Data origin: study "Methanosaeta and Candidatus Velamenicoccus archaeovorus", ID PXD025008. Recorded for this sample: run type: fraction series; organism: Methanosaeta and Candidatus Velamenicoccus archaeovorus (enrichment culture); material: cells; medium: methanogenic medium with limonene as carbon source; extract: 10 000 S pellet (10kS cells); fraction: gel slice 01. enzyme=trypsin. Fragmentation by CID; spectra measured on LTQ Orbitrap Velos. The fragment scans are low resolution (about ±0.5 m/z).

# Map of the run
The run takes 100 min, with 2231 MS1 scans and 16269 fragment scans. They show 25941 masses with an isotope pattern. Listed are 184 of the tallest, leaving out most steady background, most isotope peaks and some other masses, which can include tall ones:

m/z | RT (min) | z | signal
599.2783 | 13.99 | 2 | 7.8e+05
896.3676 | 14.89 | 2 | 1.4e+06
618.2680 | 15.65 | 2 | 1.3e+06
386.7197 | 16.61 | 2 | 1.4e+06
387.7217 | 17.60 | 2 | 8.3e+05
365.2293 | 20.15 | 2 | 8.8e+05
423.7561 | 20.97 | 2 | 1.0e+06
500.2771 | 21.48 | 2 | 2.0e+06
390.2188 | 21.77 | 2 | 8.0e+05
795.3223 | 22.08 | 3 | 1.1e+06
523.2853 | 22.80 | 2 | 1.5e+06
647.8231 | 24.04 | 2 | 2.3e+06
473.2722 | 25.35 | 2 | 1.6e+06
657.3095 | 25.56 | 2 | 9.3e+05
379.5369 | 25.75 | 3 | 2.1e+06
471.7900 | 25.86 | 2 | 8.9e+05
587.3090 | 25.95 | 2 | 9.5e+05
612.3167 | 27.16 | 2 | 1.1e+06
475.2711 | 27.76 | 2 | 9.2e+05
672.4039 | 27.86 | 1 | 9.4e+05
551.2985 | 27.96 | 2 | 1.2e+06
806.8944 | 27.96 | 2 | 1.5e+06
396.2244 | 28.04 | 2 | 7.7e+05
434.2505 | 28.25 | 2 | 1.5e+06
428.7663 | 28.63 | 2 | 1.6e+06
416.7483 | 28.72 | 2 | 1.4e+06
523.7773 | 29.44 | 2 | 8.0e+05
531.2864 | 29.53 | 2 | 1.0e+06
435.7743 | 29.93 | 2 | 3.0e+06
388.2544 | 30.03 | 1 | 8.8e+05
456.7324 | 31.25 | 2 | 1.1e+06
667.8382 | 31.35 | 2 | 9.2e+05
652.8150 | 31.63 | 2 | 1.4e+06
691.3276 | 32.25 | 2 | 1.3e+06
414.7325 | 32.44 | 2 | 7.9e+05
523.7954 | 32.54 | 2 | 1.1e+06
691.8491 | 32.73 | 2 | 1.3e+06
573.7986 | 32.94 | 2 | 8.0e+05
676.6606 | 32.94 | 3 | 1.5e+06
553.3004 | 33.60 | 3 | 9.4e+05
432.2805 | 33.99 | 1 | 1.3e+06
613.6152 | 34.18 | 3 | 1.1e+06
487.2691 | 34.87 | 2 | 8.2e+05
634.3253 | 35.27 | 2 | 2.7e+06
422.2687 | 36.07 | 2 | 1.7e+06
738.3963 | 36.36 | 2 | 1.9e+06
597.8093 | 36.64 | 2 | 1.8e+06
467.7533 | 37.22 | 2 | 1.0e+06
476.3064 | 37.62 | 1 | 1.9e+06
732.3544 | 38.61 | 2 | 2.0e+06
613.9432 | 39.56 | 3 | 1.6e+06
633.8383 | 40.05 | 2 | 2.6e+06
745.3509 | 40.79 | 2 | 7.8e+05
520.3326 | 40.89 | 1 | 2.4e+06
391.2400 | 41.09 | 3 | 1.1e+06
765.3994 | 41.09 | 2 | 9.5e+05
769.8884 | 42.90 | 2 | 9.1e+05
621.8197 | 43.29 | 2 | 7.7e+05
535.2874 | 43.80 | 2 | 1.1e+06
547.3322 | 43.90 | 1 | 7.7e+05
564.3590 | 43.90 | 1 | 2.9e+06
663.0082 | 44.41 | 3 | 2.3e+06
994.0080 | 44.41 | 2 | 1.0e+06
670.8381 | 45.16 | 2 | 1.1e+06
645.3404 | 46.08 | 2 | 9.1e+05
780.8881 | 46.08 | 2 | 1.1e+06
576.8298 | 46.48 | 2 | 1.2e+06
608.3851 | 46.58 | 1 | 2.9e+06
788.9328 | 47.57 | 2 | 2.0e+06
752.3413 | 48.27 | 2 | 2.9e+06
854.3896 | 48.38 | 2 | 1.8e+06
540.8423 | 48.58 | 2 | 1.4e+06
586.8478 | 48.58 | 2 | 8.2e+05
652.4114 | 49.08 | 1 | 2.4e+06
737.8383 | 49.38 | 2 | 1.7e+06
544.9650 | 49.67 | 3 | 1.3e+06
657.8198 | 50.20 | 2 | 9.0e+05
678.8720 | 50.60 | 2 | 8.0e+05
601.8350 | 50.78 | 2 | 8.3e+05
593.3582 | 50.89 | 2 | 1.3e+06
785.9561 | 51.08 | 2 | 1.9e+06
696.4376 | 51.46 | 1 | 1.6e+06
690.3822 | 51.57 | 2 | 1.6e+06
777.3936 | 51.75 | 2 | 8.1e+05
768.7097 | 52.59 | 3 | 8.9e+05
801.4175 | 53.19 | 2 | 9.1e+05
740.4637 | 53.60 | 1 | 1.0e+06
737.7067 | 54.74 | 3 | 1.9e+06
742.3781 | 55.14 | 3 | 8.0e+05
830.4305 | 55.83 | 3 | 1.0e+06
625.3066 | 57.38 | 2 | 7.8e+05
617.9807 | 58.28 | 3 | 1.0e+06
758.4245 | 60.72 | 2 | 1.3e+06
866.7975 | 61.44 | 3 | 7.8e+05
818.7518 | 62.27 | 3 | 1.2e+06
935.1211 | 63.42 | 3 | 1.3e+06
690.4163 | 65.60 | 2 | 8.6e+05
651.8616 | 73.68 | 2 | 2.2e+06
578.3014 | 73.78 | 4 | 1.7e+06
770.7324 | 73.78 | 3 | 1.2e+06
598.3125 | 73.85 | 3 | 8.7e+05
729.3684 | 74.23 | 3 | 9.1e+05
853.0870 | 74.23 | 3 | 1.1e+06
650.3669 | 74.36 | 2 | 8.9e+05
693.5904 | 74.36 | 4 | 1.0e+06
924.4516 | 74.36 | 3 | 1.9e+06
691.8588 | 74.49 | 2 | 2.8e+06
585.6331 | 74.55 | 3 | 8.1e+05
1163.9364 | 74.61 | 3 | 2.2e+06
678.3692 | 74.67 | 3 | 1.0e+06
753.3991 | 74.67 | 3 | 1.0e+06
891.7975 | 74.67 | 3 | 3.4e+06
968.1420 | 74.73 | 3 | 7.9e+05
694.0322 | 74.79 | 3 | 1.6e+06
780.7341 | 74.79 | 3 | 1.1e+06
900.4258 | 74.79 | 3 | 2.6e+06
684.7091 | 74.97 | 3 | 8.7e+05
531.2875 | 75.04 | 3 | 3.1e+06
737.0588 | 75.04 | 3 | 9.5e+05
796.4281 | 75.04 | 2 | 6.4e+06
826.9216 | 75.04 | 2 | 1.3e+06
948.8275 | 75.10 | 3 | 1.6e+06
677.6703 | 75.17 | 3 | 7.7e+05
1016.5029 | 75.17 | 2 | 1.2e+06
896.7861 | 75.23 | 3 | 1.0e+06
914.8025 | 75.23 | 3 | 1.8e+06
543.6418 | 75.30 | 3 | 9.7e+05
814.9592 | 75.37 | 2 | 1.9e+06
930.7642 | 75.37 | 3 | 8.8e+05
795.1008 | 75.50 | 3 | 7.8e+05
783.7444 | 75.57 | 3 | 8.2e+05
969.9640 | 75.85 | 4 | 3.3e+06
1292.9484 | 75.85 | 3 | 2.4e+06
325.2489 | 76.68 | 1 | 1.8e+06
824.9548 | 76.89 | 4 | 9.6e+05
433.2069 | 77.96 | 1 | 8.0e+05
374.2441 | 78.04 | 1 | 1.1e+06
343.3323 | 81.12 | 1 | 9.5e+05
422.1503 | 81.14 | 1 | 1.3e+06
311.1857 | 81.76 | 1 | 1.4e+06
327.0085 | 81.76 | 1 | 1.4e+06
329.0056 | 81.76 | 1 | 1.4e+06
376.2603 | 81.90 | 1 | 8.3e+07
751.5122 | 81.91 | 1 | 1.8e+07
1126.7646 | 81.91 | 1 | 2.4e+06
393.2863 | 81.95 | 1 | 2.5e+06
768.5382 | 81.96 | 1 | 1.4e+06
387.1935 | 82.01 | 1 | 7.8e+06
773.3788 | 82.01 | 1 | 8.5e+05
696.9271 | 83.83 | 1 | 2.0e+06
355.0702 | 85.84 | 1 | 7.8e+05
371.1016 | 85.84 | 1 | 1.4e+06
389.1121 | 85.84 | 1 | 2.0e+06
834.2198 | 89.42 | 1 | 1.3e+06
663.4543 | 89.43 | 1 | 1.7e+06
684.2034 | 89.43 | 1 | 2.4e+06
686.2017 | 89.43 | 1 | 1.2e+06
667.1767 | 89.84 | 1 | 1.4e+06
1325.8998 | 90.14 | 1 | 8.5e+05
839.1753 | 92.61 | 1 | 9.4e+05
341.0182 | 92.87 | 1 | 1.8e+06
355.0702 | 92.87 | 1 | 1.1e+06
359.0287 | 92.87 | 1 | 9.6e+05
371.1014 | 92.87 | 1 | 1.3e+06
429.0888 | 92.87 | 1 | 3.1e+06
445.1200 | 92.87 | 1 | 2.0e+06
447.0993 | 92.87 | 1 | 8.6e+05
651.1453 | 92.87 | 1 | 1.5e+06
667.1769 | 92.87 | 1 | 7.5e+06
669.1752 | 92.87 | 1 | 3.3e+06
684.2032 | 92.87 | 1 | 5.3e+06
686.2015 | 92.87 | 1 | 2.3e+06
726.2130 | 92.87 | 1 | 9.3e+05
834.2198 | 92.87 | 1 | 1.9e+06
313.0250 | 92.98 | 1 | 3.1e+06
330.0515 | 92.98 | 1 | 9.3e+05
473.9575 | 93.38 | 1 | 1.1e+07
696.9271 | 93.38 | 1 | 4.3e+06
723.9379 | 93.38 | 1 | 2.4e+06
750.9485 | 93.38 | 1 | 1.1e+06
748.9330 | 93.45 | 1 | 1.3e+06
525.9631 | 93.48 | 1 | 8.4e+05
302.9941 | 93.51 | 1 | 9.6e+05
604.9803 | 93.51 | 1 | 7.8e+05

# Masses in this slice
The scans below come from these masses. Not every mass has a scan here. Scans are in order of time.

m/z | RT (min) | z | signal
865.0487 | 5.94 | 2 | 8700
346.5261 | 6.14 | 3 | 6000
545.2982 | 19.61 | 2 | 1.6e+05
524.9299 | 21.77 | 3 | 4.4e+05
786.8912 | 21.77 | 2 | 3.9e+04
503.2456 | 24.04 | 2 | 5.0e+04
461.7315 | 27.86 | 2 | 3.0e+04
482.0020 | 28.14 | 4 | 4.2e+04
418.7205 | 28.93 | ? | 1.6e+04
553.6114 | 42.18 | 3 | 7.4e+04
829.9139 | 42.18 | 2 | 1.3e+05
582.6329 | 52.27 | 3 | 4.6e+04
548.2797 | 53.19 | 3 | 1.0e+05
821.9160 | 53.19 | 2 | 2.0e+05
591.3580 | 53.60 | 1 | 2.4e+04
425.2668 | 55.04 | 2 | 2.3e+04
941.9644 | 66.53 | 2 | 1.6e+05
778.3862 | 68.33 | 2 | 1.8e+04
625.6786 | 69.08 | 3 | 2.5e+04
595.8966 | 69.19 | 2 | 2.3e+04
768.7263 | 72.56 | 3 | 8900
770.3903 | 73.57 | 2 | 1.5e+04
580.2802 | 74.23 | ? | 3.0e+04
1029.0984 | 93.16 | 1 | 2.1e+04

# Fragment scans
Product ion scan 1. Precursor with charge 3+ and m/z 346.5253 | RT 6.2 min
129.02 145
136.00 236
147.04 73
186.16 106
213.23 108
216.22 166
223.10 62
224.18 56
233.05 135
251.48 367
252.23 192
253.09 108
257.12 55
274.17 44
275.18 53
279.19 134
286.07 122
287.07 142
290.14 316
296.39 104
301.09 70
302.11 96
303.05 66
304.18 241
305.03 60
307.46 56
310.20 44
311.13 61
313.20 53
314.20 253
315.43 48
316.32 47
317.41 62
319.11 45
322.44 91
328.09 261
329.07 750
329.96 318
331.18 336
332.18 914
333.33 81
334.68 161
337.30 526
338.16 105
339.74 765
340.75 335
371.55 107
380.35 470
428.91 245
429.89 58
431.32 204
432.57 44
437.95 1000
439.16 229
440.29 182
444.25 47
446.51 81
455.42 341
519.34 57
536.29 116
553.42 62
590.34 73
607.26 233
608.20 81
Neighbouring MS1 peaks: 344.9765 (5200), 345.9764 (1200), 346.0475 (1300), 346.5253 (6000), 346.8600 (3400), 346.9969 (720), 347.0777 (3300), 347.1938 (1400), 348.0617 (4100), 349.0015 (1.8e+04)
Ions assigned: 147.04 y1, 275.18 y2, 332.18 y3, 431.32 y4, 216.22 y4^2, 251.48 y5^2, 380.35 y7^2, 437.95 y8^2, 279.19 b2, 536.29 b4, 607.26 b5, 304.18 b5^2, 446.51 b8^2, 314.20 y3-H2O, 136.00 imm(Y), 608.20 b5 M+1
Peptide call: YDKEAVGKK, 0.99

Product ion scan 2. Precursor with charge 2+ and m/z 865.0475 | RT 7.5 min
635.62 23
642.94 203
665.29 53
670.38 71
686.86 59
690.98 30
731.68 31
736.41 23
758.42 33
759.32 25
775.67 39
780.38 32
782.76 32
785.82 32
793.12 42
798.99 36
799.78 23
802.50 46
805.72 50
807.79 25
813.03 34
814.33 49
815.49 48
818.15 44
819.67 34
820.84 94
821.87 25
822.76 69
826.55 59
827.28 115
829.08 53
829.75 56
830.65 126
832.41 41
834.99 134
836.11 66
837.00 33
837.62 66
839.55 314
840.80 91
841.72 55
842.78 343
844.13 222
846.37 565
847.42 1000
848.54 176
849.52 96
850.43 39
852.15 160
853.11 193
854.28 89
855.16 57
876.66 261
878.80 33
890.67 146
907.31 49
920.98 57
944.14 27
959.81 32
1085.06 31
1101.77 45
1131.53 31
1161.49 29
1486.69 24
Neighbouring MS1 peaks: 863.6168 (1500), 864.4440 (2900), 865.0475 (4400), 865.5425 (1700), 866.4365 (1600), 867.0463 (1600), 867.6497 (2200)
Ions assigned: none
Peptide call: no peptide assigned

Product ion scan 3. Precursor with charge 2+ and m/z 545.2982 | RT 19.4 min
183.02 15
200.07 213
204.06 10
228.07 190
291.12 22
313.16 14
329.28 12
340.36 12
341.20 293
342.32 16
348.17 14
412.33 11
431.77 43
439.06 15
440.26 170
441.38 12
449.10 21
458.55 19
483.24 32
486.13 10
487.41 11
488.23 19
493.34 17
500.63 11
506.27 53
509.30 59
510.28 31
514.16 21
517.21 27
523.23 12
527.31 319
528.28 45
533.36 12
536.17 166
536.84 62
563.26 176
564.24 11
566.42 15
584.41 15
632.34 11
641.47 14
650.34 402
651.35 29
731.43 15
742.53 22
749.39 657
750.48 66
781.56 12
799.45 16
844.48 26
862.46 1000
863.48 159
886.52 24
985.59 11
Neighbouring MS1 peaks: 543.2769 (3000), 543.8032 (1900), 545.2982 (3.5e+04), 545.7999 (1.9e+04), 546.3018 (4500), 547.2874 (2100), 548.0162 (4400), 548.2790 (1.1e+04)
Ions assigned: 291.12 y3, 449.10 y5, 506.27 y6, 563.26 y7, 650.34 y8, 749.39 y9, 862.46 y10, 431.77 y10^2, 228.07 b2, 341.20 b3, 440.26 b4, 527.31 b5, 742.53 b8, 886.52 b10, 844.48 y10-H2O, 509.30 b5-H2O, 200.07 a2, 536.17 precursor-H2O^2, 441.38 b4 M+1, 528.28 b5 M+1, 564.24 y7 M+1, 651.35 y8 M+1, 750.48 y9 M+1, 863.48 y10 M+1
Peptide call: NIIVSGGTGSGK, 0.99

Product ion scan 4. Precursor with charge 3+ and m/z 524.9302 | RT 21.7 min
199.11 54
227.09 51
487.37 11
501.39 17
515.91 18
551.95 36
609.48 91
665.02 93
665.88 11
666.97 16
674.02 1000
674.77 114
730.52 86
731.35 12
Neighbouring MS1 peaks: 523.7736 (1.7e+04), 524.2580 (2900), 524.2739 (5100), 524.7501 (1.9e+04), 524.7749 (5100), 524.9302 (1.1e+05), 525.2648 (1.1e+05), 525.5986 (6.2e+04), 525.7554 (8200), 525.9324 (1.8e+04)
Ions assigned: 551.95 y10^2, 674.02 y12^2, 730.52 y13^2, 227.09 b2, 665.02 y12-H2O^2, 199.11 a2, 609.48 y11^2 or b12-H2O^2
Peptide call: IIEDTAQAHGAQYR, 0.90

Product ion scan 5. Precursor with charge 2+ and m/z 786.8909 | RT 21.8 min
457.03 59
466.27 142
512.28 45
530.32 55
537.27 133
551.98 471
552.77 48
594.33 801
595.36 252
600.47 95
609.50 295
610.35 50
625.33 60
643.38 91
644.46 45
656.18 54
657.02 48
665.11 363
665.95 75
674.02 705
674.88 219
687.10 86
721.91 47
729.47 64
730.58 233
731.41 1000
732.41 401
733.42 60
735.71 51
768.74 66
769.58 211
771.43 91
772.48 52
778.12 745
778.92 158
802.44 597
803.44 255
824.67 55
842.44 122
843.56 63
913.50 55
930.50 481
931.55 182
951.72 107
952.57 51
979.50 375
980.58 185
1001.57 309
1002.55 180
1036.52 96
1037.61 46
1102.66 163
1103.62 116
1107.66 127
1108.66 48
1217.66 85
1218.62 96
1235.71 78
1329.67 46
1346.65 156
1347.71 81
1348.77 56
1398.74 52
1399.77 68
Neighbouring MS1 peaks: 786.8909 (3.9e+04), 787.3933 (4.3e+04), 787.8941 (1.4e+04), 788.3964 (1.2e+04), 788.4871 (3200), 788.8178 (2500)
The same neutral mass as scan 4, in a different charge state and at about the same time. Shared peaks include scan 4's y10^2, y12^2 and y13^2.
Ions assigned: 466.27 y3, 537.27 y4, 594.33 y5, 731.41 y6, 802.44 y7, 930.50 y8, 1001.57 y9, 1102.66 y10, 551.98 y10^2, 1346.65 y12, 674.02 y12^2, 730.58 y13^2, 643.38 b6, 771.43 b7, 842.44 b8, 979.50 b9, 1036.52 b10, 1107.66 b11, 1235.71 b12, 1398.74 b13, 913.50 y8-NH3, 600.47 y11-H2O^2, 1329.67 y12-NH3, 625.33 b6-H2O, 1218.62 b12-NH3, 609.50 y11^2 or b12-H2O^2, 1217.66 y11 or b12-H2O, 778.12 precursor-H2O^2, 595.36 y5 M+1, 644.46 b6 M+1, 732.41 y6 M+1, 772.48 b7 M+1, 803.44 y7 M+1, 843.56 b8 M+1, 931.55 y8 M+1, 980.58 b9 M+1, 1002.55 y9 M+1, 1037.61 b10 M+1, 1103.62 y10 M+1, 1108.66 b11 M+1, 1347.71 y12 M+1
Peptide call: IIEDTAQAHGAQYR, 0.99

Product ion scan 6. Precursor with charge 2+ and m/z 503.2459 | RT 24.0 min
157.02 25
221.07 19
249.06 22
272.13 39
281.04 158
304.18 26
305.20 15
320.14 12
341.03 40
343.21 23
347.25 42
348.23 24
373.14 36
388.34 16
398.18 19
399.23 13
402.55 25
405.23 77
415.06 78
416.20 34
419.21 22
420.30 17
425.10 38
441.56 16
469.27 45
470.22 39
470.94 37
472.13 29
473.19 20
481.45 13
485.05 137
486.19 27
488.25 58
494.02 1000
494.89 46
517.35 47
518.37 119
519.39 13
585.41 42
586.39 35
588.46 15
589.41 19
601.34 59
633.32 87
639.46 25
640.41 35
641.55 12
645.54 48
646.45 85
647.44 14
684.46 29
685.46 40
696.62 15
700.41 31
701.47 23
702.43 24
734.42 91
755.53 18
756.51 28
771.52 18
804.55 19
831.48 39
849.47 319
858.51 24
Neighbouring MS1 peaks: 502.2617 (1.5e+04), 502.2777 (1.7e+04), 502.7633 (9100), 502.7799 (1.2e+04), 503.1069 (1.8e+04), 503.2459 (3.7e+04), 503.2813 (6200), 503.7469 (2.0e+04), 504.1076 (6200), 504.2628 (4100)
Ions assigned: 304.18 y2, 405.23 y3, 518.37 y4, 633.32 y5, 734.42 y6, 849.47 y7, 272.13 b3, 373.14 b4, 488.25 b5, 601.34 b6, 702.43 b7, 684.46 b7-H2O, 494.02 precursor-H2O^2, 519.39 y4 M+1
Peptide call: GVDTDITER, 0.99

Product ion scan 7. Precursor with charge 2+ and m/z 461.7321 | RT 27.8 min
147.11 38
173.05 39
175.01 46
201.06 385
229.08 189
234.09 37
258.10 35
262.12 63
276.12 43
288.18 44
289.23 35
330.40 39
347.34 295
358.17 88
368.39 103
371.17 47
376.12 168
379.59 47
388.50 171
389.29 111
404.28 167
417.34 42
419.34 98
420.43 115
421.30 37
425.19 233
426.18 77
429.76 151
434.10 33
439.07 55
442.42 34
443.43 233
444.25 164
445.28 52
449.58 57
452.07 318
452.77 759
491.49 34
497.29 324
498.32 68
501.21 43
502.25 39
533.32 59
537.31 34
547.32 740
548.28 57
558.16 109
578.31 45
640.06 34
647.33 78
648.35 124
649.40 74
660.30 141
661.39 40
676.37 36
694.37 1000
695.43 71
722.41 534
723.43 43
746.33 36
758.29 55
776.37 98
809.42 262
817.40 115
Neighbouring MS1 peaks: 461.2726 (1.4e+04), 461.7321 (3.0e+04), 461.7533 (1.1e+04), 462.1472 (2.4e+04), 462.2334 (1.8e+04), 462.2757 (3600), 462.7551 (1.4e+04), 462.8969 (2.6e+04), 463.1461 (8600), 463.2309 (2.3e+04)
Ions assigned: 147.11 y1, 276.12 y2, 347.34 y3, 547.32 y5, 694.37 y6, 404.28 y7^2, 229.08 b2, 376.12 b3, 647.33 b6, 776.37 b7, 258.10 y2-H2O, 676.37 y6-H2O, 358.17 b3-H2O, 758.29 b7-H2O, 201.06 a2, 452.77 precursor-H2O^2, 695.43 y6 M+1
Peptide call: DLM(ox)SIAEK, 0.99

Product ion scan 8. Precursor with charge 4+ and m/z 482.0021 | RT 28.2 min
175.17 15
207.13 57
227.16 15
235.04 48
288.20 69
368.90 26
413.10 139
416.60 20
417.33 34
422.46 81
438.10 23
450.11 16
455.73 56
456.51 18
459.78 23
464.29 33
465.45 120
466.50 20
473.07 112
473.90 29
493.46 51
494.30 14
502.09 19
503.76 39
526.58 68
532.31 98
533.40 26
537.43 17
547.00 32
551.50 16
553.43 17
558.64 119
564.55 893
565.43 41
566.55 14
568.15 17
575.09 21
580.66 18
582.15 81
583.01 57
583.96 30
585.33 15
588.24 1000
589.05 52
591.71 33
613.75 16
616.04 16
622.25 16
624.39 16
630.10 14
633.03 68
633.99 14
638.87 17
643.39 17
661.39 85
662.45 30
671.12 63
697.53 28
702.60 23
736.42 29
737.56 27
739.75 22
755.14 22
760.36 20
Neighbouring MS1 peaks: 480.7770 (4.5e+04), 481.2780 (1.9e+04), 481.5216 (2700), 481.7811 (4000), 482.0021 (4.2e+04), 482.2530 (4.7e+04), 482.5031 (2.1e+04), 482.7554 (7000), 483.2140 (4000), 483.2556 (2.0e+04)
Ions assigned: 288.20 y2, 417.33 y3, 532.31 y4, 661.39 y5, 564.55 y14^3, 588.24 y15^3, 633.03 b11^2, 422.46 b11^3, 697.53 b12^2, 465.45 b12^3, 582.15 y15-H2O^3, 207.13 a2, 558.64 y14-H2O^3 or y14-NH3^3, 533.40 y4 M+1, 662.45 y5 M+1
Peptide call: YANVHNQKPLVEDELR, 0.99

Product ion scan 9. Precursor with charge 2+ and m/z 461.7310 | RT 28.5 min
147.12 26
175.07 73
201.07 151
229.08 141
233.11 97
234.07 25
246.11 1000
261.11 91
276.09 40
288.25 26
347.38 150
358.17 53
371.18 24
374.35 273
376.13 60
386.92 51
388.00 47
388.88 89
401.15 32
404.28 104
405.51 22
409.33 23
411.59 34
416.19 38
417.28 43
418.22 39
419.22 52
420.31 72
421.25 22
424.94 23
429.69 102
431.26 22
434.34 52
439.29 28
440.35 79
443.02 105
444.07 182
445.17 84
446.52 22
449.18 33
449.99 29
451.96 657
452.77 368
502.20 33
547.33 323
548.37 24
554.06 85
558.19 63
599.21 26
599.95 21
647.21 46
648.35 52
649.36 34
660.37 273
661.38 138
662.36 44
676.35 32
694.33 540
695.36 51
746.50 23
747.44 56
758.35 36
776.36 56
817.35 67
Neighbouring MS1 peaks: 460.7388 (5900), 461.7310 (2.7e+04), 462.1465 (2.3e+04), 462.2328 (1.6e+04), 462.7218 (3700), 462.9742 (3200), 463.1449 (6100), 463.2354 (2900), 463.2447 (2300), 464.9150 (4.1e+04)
The same precursor as scan 7. The peaks in common include scan 7's b6, b7, y1, y2, y3, y5, y6 and y7^2.
Ions assigned: 147.12 y1, 276.09 y2, 347.38 y3, 547.33 y5, 694.33 y6, 404.28 y7^2, 229.08 b2, 376.13 b3, 647.21 b6, 776.36 b7, 676.35 y6-H2O, 358.17 b3-H2O, 558.19 b5-H2O, 758.35 b7-H2O, 201.07 a2, 695.36 y6 M+1
Peptide call: DLM(ox)SIAEK, 0.99

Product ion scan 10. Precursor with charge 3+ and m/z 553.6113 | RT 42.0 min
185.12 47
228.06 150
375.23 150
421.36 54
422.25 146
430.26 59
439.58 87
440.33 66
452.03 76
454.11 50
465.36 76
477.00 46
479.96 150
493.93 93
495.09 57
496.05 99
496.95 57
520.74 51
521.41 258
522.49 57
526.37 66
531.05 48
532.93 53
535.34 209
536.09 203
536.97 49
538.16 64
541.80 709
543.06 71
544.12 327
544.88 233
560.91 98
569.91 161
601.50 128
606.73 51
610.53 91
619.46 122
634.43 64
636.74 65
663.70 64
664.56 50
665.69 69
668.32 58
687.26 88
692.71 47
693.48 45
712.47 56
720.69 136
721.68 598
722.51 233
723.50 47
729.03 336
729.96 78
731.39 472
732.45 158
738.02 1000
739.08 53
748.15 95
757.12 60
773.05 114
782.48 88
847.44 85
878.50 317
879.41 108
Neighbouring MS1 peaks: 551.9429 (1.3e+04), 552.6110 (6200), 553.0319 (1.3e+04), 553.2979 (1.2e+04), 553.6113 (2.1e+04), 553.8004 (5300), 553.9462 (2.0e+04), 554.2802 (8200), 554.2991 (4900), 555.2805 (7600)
Ions assigned: 422.25 y3, 521.41 y4, 668.32 y5, 782.48 y6, 465.36 y7^2, 493.93 y8^2, 544.12 y9^2, 601.50 y10^2, 636.74 y11^2, 687.26 y12^2, 738.02 y13^2, 185.12 b2, 439.58 b9^2, 569.91 b11^2, 619.46 b12^2, 535.34 y9-H2O^2, 729.03 y13-H2O^2, 560.91 b11-H2O^2, 610.53 b12-H2O^2, 748.15 b14-H2O^2, 522.49 y4 M+1
Peptide call: AITTANTGM(ox)NFVFQK, 0.99

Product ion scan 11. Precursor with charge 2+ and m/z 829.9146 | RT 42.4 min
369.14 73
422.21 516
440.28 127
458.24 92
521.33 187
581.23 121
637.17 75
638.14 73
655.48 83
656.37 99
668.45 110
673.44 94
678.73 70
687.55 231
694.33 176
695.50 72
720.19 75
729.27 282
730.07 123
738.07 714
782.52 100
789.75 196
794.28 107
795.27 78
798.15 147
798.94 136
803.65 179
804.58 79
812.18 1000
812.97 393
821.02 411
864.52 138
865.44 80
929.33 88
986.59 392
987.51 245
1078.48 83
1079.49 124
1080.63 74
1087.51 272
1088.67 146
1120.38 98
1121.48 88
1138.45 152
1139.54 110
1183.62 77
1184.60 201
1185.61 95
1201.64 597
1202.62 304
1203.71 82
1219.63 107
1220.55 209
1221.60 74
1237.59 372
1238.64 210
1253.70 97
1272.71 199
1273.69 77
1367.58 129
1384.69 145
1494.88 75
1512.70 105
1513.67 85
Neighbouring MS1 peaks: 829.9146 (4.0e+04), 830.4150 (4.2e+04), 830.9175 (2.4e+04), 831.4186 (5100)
The same neutral mass as scan 10, in a different charge state and at about the same time. Shared peaks include scan 10's y3, y4, y5, y6, y11^2, y12^2 and y13^2.
Ions assigned: 422.21 y3, 521.33 y4, 668.45 y5, 782.52 y6, 929.33 y7, 986.59 y8, 1087.51 y9, 1201.64 y10, 1272.71 y11, 637.17 y11^2, 687.55 y12^2, 738.07 y13^2, 458.24 b5, 673.44 b7, 1138.45 b11, 1237.59 b12, 1384.69 b13, 1512.70 b14, 1183.62 y10-H2O, 1184.60 y10-NH3, 369.14 b4-H2O, 440.28 b5-H2O, 656.37 b7-NH3, 1219.63 b12-H2O, 1220.55 b12-NH3, 1367.58 b13-NH3, 1494.88 b14-H2O, 821.02 precursor-H2O^2, 987.51 y8 M+1, 1088.67 y9 M+1, 1139.54 b11 M+1, 1185.61 y10-NH3 M+1, 1202.62 y10 M+1, 1221.60 b12-NH3 M+1, 1238.64 b12 M+1, 1273.69 y11 M+1, 1513.67 b14 M+1
Peptide call: AITTANTGM(ox)NFVFQK, 0.99

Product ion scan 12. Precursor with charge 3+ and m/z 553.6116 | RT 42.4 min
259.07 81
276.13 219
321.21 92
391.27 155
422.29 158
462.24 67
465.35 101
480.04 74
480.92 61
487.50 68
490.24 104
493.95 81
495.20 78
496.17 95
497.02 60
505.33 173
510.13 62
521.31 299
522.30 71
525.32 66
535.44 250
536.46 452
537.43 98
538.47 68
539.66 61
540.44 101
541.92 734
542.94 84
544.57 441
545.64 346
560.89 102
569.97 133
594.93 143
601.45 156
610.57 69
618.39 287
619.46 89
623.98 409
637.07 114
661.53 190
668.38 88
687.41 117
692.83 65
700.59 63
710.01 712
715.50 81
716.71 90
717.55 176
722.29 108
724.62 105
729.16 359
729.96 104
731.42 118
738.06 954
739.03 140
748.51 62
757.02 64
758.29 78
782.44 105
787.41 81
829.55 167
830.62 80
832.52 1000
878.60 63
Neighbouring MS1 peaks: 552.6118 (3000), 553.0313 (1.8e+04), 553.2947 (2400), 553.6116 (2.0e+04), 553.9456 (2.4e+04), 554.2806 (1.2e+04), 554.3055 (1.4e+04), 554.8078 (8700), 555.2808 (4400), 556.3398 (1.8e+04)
The same precursor as scan 10 and at about the same time. Recurring here: that scan's y6, y7^2, y8^2, y9^2, y10^2, y11^2, y12^2 and y13^2.
Ions assigned: 422.29 y3, 521.31 y4, 668.38 y5, 782.44 y6, 465.35 y7^2, 493.95 y8^2, 544.57 y9^2, 601.45 y10^2, 637.07 y11^2, 687.41 y12^2, 738.06 y13^2, 496.17 b10^2, 569.97 b11^2, 692.83 b13^2, 757.02 b14^2, 560.89 b11-H2O^2, 522.30 y4 M+1
Peptide call: AITTANTGM(ox)NFVFQK, 0.99

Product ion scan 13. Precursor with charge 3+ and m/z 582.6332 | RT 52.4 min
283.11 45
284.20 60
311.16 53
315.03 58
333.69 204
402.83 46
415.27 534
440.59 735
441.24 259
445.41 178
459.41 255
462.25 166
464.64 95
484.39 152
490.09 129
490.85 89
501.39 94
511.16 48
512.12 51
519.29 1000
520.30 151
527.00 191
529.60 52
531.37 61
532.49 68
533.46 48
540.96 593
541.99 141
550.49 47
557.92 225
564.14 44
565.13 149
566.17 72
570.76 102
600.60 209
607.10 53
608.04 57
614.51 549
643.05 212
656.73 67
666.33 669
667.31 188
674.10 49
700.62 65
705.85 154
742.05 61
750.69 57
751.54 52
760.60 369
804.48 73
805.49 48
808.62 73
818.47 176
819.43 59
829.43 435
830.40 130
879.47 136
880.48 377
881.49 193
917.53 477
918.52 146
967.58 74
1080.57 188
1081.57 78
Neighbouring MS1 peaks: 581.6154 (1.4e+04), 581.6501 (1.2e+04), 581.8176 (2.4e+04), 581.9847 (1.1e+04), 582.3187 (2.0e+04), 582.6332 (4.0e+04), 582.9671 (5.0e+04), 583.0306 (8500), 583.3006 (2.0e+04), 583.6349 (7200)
Ions assigned: 462.25 y4, 519.29 y5, 666.33 y6, 333.69 y6^2, 829.43 y7, 415.27 y7^2, 464.64 y8^2, 760.60 y13^2, 818.47 b7, 917.53 b8, 459.41 b8^2, 1080.57 b9, 540.96 b9^2, 614.51 b10^2, 643.05 b11^2, 520.30 y5 M+1, 667.31 y6 M+1, 819.43 b7 M+1, 830.40 y7 M+1, 918.52 b8 M+1, 1081.57 b9 M+1
Peptide call: LLPHEDIVYFGDTAR, 0.99

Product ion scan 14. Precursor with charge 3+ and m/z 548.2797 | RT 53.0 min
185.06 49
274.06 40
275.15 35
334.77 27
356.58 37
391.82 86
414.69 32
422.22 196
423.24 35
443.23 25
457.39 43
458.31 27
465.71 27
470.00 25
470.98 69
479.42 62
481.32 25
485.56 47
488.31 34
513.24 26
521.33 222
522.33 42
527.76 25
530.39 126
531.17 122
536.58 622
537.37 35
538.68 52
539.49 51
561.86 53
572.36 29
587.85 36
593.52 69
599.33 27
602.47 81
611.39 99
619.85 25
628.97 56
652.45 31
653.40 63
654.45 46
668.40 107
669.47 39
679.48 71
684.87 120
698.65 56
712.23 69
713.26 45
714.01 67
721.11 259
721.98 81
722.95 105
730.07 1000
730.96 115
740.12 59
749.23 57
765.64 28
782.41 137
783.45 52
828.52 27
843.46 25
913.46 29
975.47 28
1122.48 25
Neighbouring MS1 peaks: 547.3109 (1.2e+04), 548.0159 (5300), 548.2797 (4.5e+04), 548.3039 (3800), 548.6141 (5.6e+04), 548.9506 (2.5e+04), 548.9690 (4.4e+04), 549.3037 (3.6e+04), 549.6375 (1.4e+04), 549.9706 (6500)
Against scan 10, the neutral mass is about 15.99 Da lighter. The peaks in common include that scan's b2, y3, y4, y5 and y6. Moved by the same mass, divided by the ion's charge: scan 10's b11^2 to 561.86, b12^2 to 611.39, y7^2 to 457.39, y9^2 to 536.58, y10^2 to 593.52.
Ions assigned: 422.22 y3, 521.33 y4, 668.40 y5, 782.41 y6, 391.82 y6^2, 913.46 y7, 457.39 y7^2, 536.58 y9^2, 593.52 y10^2, 628.97 y11^2, 679.48 y12^2, 730.07 y13^2, 185.06 b2, 572.36 b6, 975.47 b10, 488.31 b10^2, 1122.48 b11, 561.86 b11^2, 611.39 b12^2, 684.87 b13^2, 721.11 y13-H2O^2, 602.47 b12-H2O^2, 423.24 y3 M+1, 522.33 y4 M+1, 669.47 y5 M+1, 783.45 y6 M+1
Peptide call: AITTANTGMNFVFQK, 0.99

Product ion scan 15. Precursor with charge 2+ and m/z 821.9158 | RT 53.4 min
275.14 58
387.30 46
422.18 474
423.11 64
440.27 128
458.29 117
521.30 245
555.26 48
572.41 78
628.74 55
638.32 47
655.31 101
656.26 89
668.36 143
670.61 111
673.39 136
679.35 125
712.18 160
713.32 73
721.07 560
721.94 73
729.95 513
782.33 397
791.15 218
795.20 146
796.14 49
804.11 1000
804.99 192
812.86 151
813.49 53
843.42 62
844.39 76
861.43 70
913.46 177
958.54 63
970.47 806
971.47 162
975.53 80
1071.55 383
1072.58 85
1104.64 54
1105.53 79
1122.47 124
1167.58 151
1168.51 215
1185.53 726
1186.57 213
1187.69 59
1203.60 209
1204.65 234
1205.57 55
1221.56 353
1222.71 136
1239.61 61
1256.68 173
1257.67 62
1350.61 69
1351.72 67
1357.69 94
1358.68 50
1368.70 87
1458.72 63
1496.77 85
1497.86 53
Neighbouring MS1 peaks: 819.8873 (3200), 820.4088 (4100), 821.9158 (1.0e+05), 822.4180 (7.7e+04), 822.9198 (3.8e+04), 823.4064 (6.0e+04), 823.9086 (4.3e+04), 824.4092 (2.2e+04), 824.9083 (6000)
Same neutral mass as scan 14, at another charge and at about the same time. Shared peaks include that scan's y3, y4, y5, y6, y7, y11^2, y12^2 and y13^2.
Ions assigned: 275.14 y2, 422.18 y3, 521.30 y4, 668.36 y5, 782.33 y6, 913.46 y7, 970.47 y8, 1071.55 y9, 1185.53 y10, 1256.68 y11, 628.74 y11^2, 1357.69 y12, 679.35 y12^2, 1458.72 y13, 729.95 y13^2, 387.30 b4, 458.29 b5, 572.41 b6, 673.39 b7, 861.43 b9, 975.53 b10, 1122.47 b11, 1221.56 b12, 1368.70 b13, 1496.77 b14, 1167.58 y10-H2O, 1168.51 y10-NH3, 1239.61 y11-NH3, 721.07 y13-H2O^2, 440.27 b5-H2O, 555.26 b6-NH3, 655.31 b7-H2O, 843.42 b9-H2O, 844.39 b9-NH3, 958.54 b10-NH3, 1104.64 b11-H2O, 1105.53 b11-NH3, 1203.60 b12-H2O, 1350.61 b13-H2O, 812.86 precursor-H2O^2, 423.11 y3 M+1, 971.47 y8 M+1, 1072.58 y9 M+1, 1186.57 y10 M+1, 1222.71 b12 M+1, 1257.67 y11 M+1, 1358.68 y12 M+1, 1497.86 b14 M+1
Peptide call: AITTANTGMNFVFQK, 0.99

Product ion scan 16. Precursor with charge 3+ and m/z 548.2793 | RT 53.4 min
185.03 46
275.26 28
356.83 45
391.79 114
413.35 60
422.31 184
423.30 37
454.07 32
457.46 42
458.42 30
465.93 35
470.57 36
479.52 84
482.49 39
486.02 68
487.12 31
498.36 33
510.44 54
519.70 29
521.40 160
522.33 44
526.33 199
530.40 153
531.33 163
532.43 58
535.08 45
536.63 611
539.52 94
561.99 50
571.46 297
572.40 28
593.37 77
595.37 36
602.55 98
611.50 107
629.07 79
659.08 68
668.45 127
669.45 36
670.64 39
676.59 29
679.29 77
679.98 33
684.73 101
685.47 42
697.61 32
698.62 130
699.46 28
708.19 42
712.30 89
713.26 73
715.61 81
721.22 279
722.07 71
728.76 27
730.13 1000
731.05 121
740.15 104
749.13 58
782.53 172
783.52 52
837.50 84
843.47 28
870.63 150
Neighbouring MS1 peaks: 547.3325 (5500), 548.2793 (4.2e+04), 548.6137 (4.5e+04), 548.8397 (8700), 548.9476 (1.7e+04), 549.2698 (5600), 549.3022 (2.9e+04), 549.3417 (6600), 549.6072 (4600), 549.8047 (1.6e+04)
Same neutral mass as scan 15, in a different charge state and at about the same time. Shared peaks include that scan's y2, y3, y4, y5, y6, y11^2 and y13^2.
Ions assigned: 275.26 y2, 422.31 y3, 521.40 y4, 668.45 y5, 782.53 y6, 391.79 y6^2, 457.46 y7^2, 536.63 y9^2, 593.37 y10^2, 629.07 y11^2, 730.13 y13^2, 611.50 b12^2, 843.47 b9-H2O, 479.52 b10-H2O^2, 602.55 b12-H2O^2, 740.15 b14-H2O^2, 423.30 y3 M+1, 522.33 y4 M+1, 669.45 y5 M+1, 783.52 y6 M+1
Peptide call: AITTANTGMNFVFQK, 0.99

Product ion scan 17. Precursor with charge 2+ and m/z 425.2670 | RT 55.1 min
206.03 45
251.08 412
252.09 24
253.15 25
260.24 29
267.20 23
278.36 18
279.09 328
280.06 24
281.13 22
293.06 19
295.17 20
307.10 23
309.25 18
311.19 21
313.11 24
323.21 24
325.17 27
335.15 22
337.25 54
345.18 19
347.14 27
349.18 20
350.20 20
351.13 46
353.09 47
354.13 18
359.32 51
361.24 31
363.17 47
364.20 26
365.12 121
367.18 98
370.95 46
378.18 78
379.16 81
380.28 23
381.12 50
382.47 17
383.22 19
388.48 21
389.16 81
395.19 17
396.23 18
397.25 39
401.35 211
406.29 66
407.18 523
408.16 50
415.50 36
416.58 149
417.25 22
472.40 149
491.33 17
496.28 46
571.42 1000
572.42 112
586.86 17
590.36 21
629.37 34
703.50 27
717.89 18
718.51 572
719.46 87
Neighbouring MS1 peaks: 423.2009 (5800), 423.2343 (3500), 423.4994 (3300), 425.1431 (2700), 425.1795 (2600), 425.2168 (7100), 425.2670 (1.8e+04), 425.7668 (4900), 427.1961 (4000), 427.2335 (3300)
Ions assigned: 260.24 y2, 359.32 y3, 472.40 y4, 571.42 y5, 718.51 y6, 279.09 b2, 378.18 b3, 491.33 b4, 590.36 b5, 703.50 b6, 251.08 a2, 416.58 precursor-H2O^2, 572.42 y5 M+1, 719.46 y6 M+1
Peptide call: MFVLVLK, 0.99

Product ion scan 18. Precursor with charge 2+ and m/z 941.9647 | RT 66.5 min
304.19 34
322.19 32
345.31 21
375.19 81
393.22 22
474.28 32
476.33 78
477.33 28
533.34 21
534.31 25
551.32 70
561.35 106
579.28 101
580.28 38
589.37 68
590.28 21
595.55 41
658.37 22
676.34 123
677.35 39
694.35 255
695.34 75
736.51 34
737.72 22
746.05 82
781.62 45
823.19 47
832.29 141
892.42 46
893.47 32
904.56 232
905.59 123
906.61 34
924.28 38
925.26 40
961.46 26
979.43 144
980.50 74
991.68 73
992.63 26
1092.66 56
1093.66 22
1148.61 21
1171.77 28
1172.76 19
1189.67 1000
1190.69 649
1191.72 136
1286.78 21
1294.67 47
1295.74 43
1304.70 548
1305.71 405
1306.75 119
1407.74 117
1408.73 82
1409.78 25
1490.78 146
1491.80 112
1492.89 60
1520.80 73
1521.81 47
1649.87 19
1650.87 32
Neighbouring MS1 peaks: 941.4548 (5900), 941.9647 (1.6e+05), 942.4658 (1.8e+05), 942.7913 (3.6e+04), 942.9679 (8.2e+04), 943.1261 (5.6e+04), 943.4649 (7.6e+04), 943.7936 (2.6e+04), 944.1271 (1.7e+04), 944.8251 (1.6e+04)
Ions assigned: 476.33 y4, 589.37 y5, 736.51 y6, 904.56 y8, 991.68 y9, 1092.66 y10, 1189.67 y11, 595.55 y11^2, 1304.70 y12, 1490.78 y13, 746.05 y13^2, 781.62 y14^2, 832.29 y15^2, 322.19 b3, 393.22 b4, 579.28 b5, 694.35 b6, 892.42 b8, 979.43 b9, 1294.67 b12, 1407.74 b13, 1520.80 b14, 1649.87 b15, 345.31 y3-H2O, 1171.77 y11-H2O, 1286.78 y12-H2O, 304.19 b3-H2O, 375.19 b4-H2O, 561.35 b5-H2O, 676.34 b6-H2O, 961.46 b9-H2O, 551.32 a5, 477.33 y4 M+1, 580.28 b5 M+1, 590.28 y5 M+1, 677.35 b6-H2O M+1, 695.34 b6 M+1, 893.47 b8 M+1, 905.59 y8 M+1, 980.50 b9 M+1, 992.63 y9 M+1, 1093.66 y10 M+1, 1190.69 y11 M+1, 1295.74 b12 M+1, 1305.71 y12 M+1, 1408.73 b13 M+1, 1491.80 y13 M+1, 1521.81 b14 M+1
Peptide call: GYTAWDPTSPAFIIESK, 0.99

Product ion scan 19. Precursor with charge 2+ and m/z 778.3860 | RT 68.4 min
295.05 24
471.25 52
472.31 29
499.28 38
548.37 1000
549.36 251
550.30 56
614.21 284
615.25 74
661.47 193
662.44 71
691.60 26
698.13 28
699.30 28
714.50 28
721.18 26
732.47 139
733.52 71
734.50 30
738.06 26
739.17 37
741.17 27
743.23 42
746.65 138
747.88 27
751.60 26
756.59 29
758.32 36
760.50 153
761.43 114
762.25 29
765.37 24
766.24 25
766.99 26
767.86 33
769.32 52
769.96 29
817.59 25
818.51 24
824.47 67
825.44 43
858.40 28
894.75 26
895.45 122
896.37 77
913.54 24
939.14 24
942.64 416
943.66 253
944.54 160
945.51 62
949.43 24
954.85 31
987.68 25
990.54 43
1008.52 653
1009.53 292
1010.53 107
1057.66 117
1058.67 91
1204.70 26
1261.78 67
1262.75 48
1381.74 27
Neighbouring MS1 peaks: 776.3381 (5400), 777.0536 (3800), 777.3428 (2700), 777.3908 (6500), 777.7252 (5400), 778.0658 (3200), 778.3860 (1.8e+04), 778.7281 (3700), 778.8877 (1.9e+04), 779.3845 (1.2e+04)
Ions assigned: 548.37 y4, 661.47 y5, 732.47 y6, 942.64 y8, 1057.66 y9, 1204.70 y10, 1261.78 y11, 295.05 b2, 499.28 b4, 614.21 b5, 824.47 b7, 895.45 b8, 1008.52 b9, 1381.74 b12, 714.50 y6-H2O, 990.54 b9-H2O, 471.25 a4, 549.36 y4 M+1, 615.25 b5 M+1, 662.44 y5 M+1, 733.52 y6 M+1, 825.44 b7 M+1, 896.37 b8 M+1, 943.66 y8 M+1, 1009.53 b9 M+1, 1058.67 y9 M+1, 1262.75 y11 M+1
Peptide call: M(ox)M(ox)GFDPLAIPYIR, 0.99

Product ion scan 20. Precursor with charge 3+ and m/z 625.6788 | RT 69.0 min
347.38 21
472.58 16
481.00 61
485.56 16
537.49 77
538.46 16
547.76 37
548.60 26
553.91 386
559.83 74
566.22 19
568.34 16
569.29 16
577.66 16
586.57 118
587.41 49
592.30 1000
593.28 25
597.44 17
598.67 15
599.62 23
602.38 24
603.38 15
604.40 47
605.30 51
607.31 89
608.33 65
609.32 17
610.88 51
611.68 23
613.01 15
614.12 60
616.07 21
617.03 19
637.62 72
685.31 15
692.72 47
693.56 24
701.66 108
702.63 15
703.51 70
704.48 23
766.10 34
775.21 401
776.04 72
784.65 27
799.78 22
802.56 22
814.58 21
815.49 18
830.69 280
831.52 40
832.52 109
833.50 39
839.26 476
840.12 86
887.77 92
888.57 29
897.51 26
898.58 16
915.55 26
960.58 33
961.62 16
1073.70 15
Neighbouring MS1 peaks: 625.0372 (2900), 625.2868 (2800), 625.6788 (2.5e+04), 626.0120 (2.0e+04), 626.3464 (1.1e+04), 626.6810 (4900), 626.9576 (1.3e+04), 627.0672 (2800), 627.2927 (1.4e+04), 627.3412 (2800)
Ions assigned: 347.38 y3, 604.40 y5, 832.52 y7, 960.58 y8, 481.00 y8^2, 537.49 y9^2, 637.62 y11^2, 701.66 y12^2, 775.21 y13^2, 839.26 y14^2, 887.77 y15^2, 592.30 y15^3, 602.38 b5, 802.56 b7, 915.55 b8, 814.58 y7-H2O, 553.91 y14-H2O^3, 897.51 b8-H2O, 833.50 y7 M+1, 898.58 b8-H2O M+1, 961.62 y8 M+1
Peptide call: TPQFQTVLKEVQESLK, 0.99

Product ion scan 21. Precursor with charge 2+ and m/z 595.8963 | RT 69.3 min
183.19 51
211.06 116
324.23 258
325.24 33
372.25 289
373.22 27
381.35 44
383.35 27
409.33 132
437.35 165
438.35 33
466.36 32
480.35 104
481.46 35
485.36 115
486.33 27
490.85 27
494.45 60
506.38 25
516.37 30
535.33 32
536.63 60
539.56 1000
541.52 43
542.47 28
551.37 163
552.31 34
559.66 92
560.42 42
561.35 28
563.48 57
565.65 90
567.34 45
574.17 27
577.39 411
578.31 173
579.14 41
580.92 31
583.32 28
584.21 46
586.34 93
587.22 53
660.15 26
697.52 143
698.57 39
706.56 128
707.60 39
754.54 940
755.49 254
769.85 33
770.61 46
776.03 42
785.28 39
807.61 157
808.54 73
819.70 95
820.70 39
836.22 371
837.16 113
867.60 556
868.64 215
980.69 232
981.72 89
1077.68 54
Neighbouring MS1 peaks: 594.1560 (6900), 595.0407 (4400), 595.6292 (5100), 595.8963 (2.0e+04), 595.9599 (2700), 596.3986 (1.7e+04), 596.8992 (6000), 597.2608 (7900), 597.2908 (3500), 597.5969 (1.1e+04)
Ions assigned: 372.25 y4, 485.36 y5, 697.52 y7, 754.54 y8, 867.60 y9, 980.69 y10, 490.85 y10^2, 1077.68 y11, 539.56 y11^2, 211.06 b2, 324.23 b3, 437.35 b4, 494.45 b5, 706.56 b7, 819.70 b8, 183.19 a2, 409.33 a4, 466.36 a5, 373.22 y4 M+1, 438.35 b4 M+1, 486.33 y5 M+1, 698.57 y7 M+1, 707.60 b7 M+1, 755.49 y8 M+1, 820.70 b8 M+1, 868.64 y9 M+1, 981.72 y10 M+1
Peptide call: IPIIGVILPGAK, 0.98

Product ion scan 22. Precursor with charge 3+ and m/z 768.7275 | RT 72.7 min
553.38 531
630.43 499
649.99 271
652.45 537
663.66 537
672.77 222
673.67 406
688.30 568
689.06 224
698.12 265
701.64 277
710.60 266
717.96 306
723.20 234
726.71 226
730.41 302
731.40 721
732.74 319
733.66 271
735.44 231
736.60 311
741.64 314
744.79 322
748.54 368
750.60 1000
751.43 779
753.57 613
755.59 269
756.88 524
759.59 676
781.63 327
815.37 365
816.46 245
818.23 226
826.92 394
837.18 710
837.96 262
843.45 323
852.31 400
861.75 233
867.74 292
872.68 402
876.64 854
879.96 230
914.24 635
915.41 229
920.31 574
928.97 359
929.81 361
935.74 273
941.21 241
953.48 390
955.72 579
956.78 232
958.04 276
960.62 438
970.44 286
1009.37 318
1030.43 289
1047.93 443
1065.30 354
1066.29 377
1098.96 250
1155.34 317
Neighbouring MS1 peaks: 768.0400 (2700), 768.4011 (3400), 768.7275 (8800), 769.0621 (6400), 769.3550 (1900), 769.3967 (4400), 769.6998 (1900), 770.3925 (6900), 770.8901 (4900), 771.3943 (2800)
Ions assigned: 553.38 y4, 652.45 y5, 781.63 y6, 852.31 y7, 953.48 y8, 672.77 y11^2, 731.40 b6, 960.62 b8, 826.92 b14^2, 876.64 b15^2, 958.04 b16^2, 867.74 b15-H2O^2
Peptide call: KLDNFLTQPFFTAEVYTNR, 0.99

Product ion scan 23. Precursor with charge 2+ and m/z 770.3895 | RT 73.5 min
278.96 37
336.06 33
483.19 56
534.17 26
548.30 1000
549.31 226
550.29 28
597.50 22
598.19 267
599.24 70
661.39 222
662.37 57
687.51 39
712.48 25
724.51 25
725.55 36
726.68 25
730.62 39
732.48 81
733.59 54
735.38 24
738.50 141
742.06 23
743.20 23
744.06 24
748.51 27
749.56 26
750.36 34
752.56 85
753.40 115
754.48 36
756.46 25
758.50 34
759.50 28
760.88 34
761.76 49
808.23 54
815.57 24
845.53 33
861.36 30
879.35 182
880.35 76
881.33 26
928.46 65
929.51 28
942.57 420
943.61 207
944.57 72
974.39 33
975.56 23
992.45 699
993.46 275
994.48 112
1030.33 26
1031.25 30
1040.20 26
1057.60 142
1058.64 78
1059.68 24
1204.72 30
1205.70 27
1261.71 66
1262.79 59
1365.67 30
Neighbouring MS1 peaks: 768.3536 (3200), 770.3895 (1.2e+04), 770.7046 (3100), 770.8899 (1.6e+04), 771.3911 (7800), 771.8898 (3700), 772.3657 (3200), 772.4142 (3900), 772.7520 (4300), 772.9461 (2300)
Against scan 19, the neutral mass is about 15.99 Da lighter. Shared peaks include scan 19's y4, y5, y6, y8, y9, y10 and y11. Moved by the same mass: scan 19's b2 to 278.96, b4 to 483.19, b5 to 598.19, b7 to 808.23, b8 to 879.35.
Ions assigned: 548.30 y4, 661.39 y5, 732.48 y6, 845.53 y7, 942.57 y8, 1057.60 y9, 1204.72 y10, 1261.71 y11, 278.96 b2, 336.06 b3, 483.19 b4, 598.19 b5, 808.23 b7, 879.35 b8, 992.45 b9, 1365.67 b12, 861.36 b8-H2O, 974.39 b9-H2O, 549.31 y4 M+1, 599.24 b5 M+1, 662.37 y5 M+1, 880.35 b8 M+1, 943.61 y8 M+1, 975.56 b9-H2O M+1, 993.46 b9 M+1, 1058.64 y9 M+1, 1205.70 y10 M+1, 1262.79 y11 M+1
Peptide call: M(ox)MGFDPLAIPYIR, 0.70 / MM(ox)GFDPLAIPYIR, 0.25
Positional isomers that this scan does not fully resolve.

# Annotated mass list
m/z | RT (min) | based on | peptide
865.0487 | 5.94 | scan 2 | no label
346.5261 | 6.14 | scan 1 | YDKEAVGKK
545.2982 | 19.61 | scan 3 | NIIVSGGTGSGK
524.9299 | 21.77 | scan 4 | IIEDTAQAHGAQYR
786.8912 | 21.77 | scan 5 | IIEDTAQAHGAQYR
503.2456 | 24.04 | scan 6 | GVDTDITER
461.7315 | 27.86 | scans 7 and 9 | DLM(ox)SIAEK
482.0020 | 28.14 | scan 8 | YANVHNQKPLVEDELR
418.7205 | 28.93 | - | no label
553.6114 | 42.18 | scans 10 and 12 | AITTANTGM(ox)NFVFQK
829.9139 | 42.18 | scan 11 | AITTANTGM(ox)NFVFQK
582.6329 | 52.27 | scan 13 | LLPHEDIVYFGDTAR
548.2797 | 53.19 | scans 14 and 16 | AITTANTGMNFVFQK
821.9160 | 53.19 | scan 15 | AITTANTGMNFVFQK
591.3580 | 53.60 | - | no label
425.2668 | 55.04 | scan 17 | MFVLVLK
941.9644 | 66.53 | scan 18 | GYTAWDPTSPAFIIESK
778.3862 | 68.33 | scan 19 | M(ox)M(ox)GFDPLAIPYIR
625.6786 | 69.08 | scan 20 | TPQFQTVLKEVQESLK
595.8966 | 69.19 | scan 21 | IPIIGVILPGAK
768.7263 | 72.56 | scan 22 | KLDNFLTQPFFTAEVYTNR
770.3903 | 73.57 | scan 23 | M(ox)MGFDPLAIPYIR (site uncertain)
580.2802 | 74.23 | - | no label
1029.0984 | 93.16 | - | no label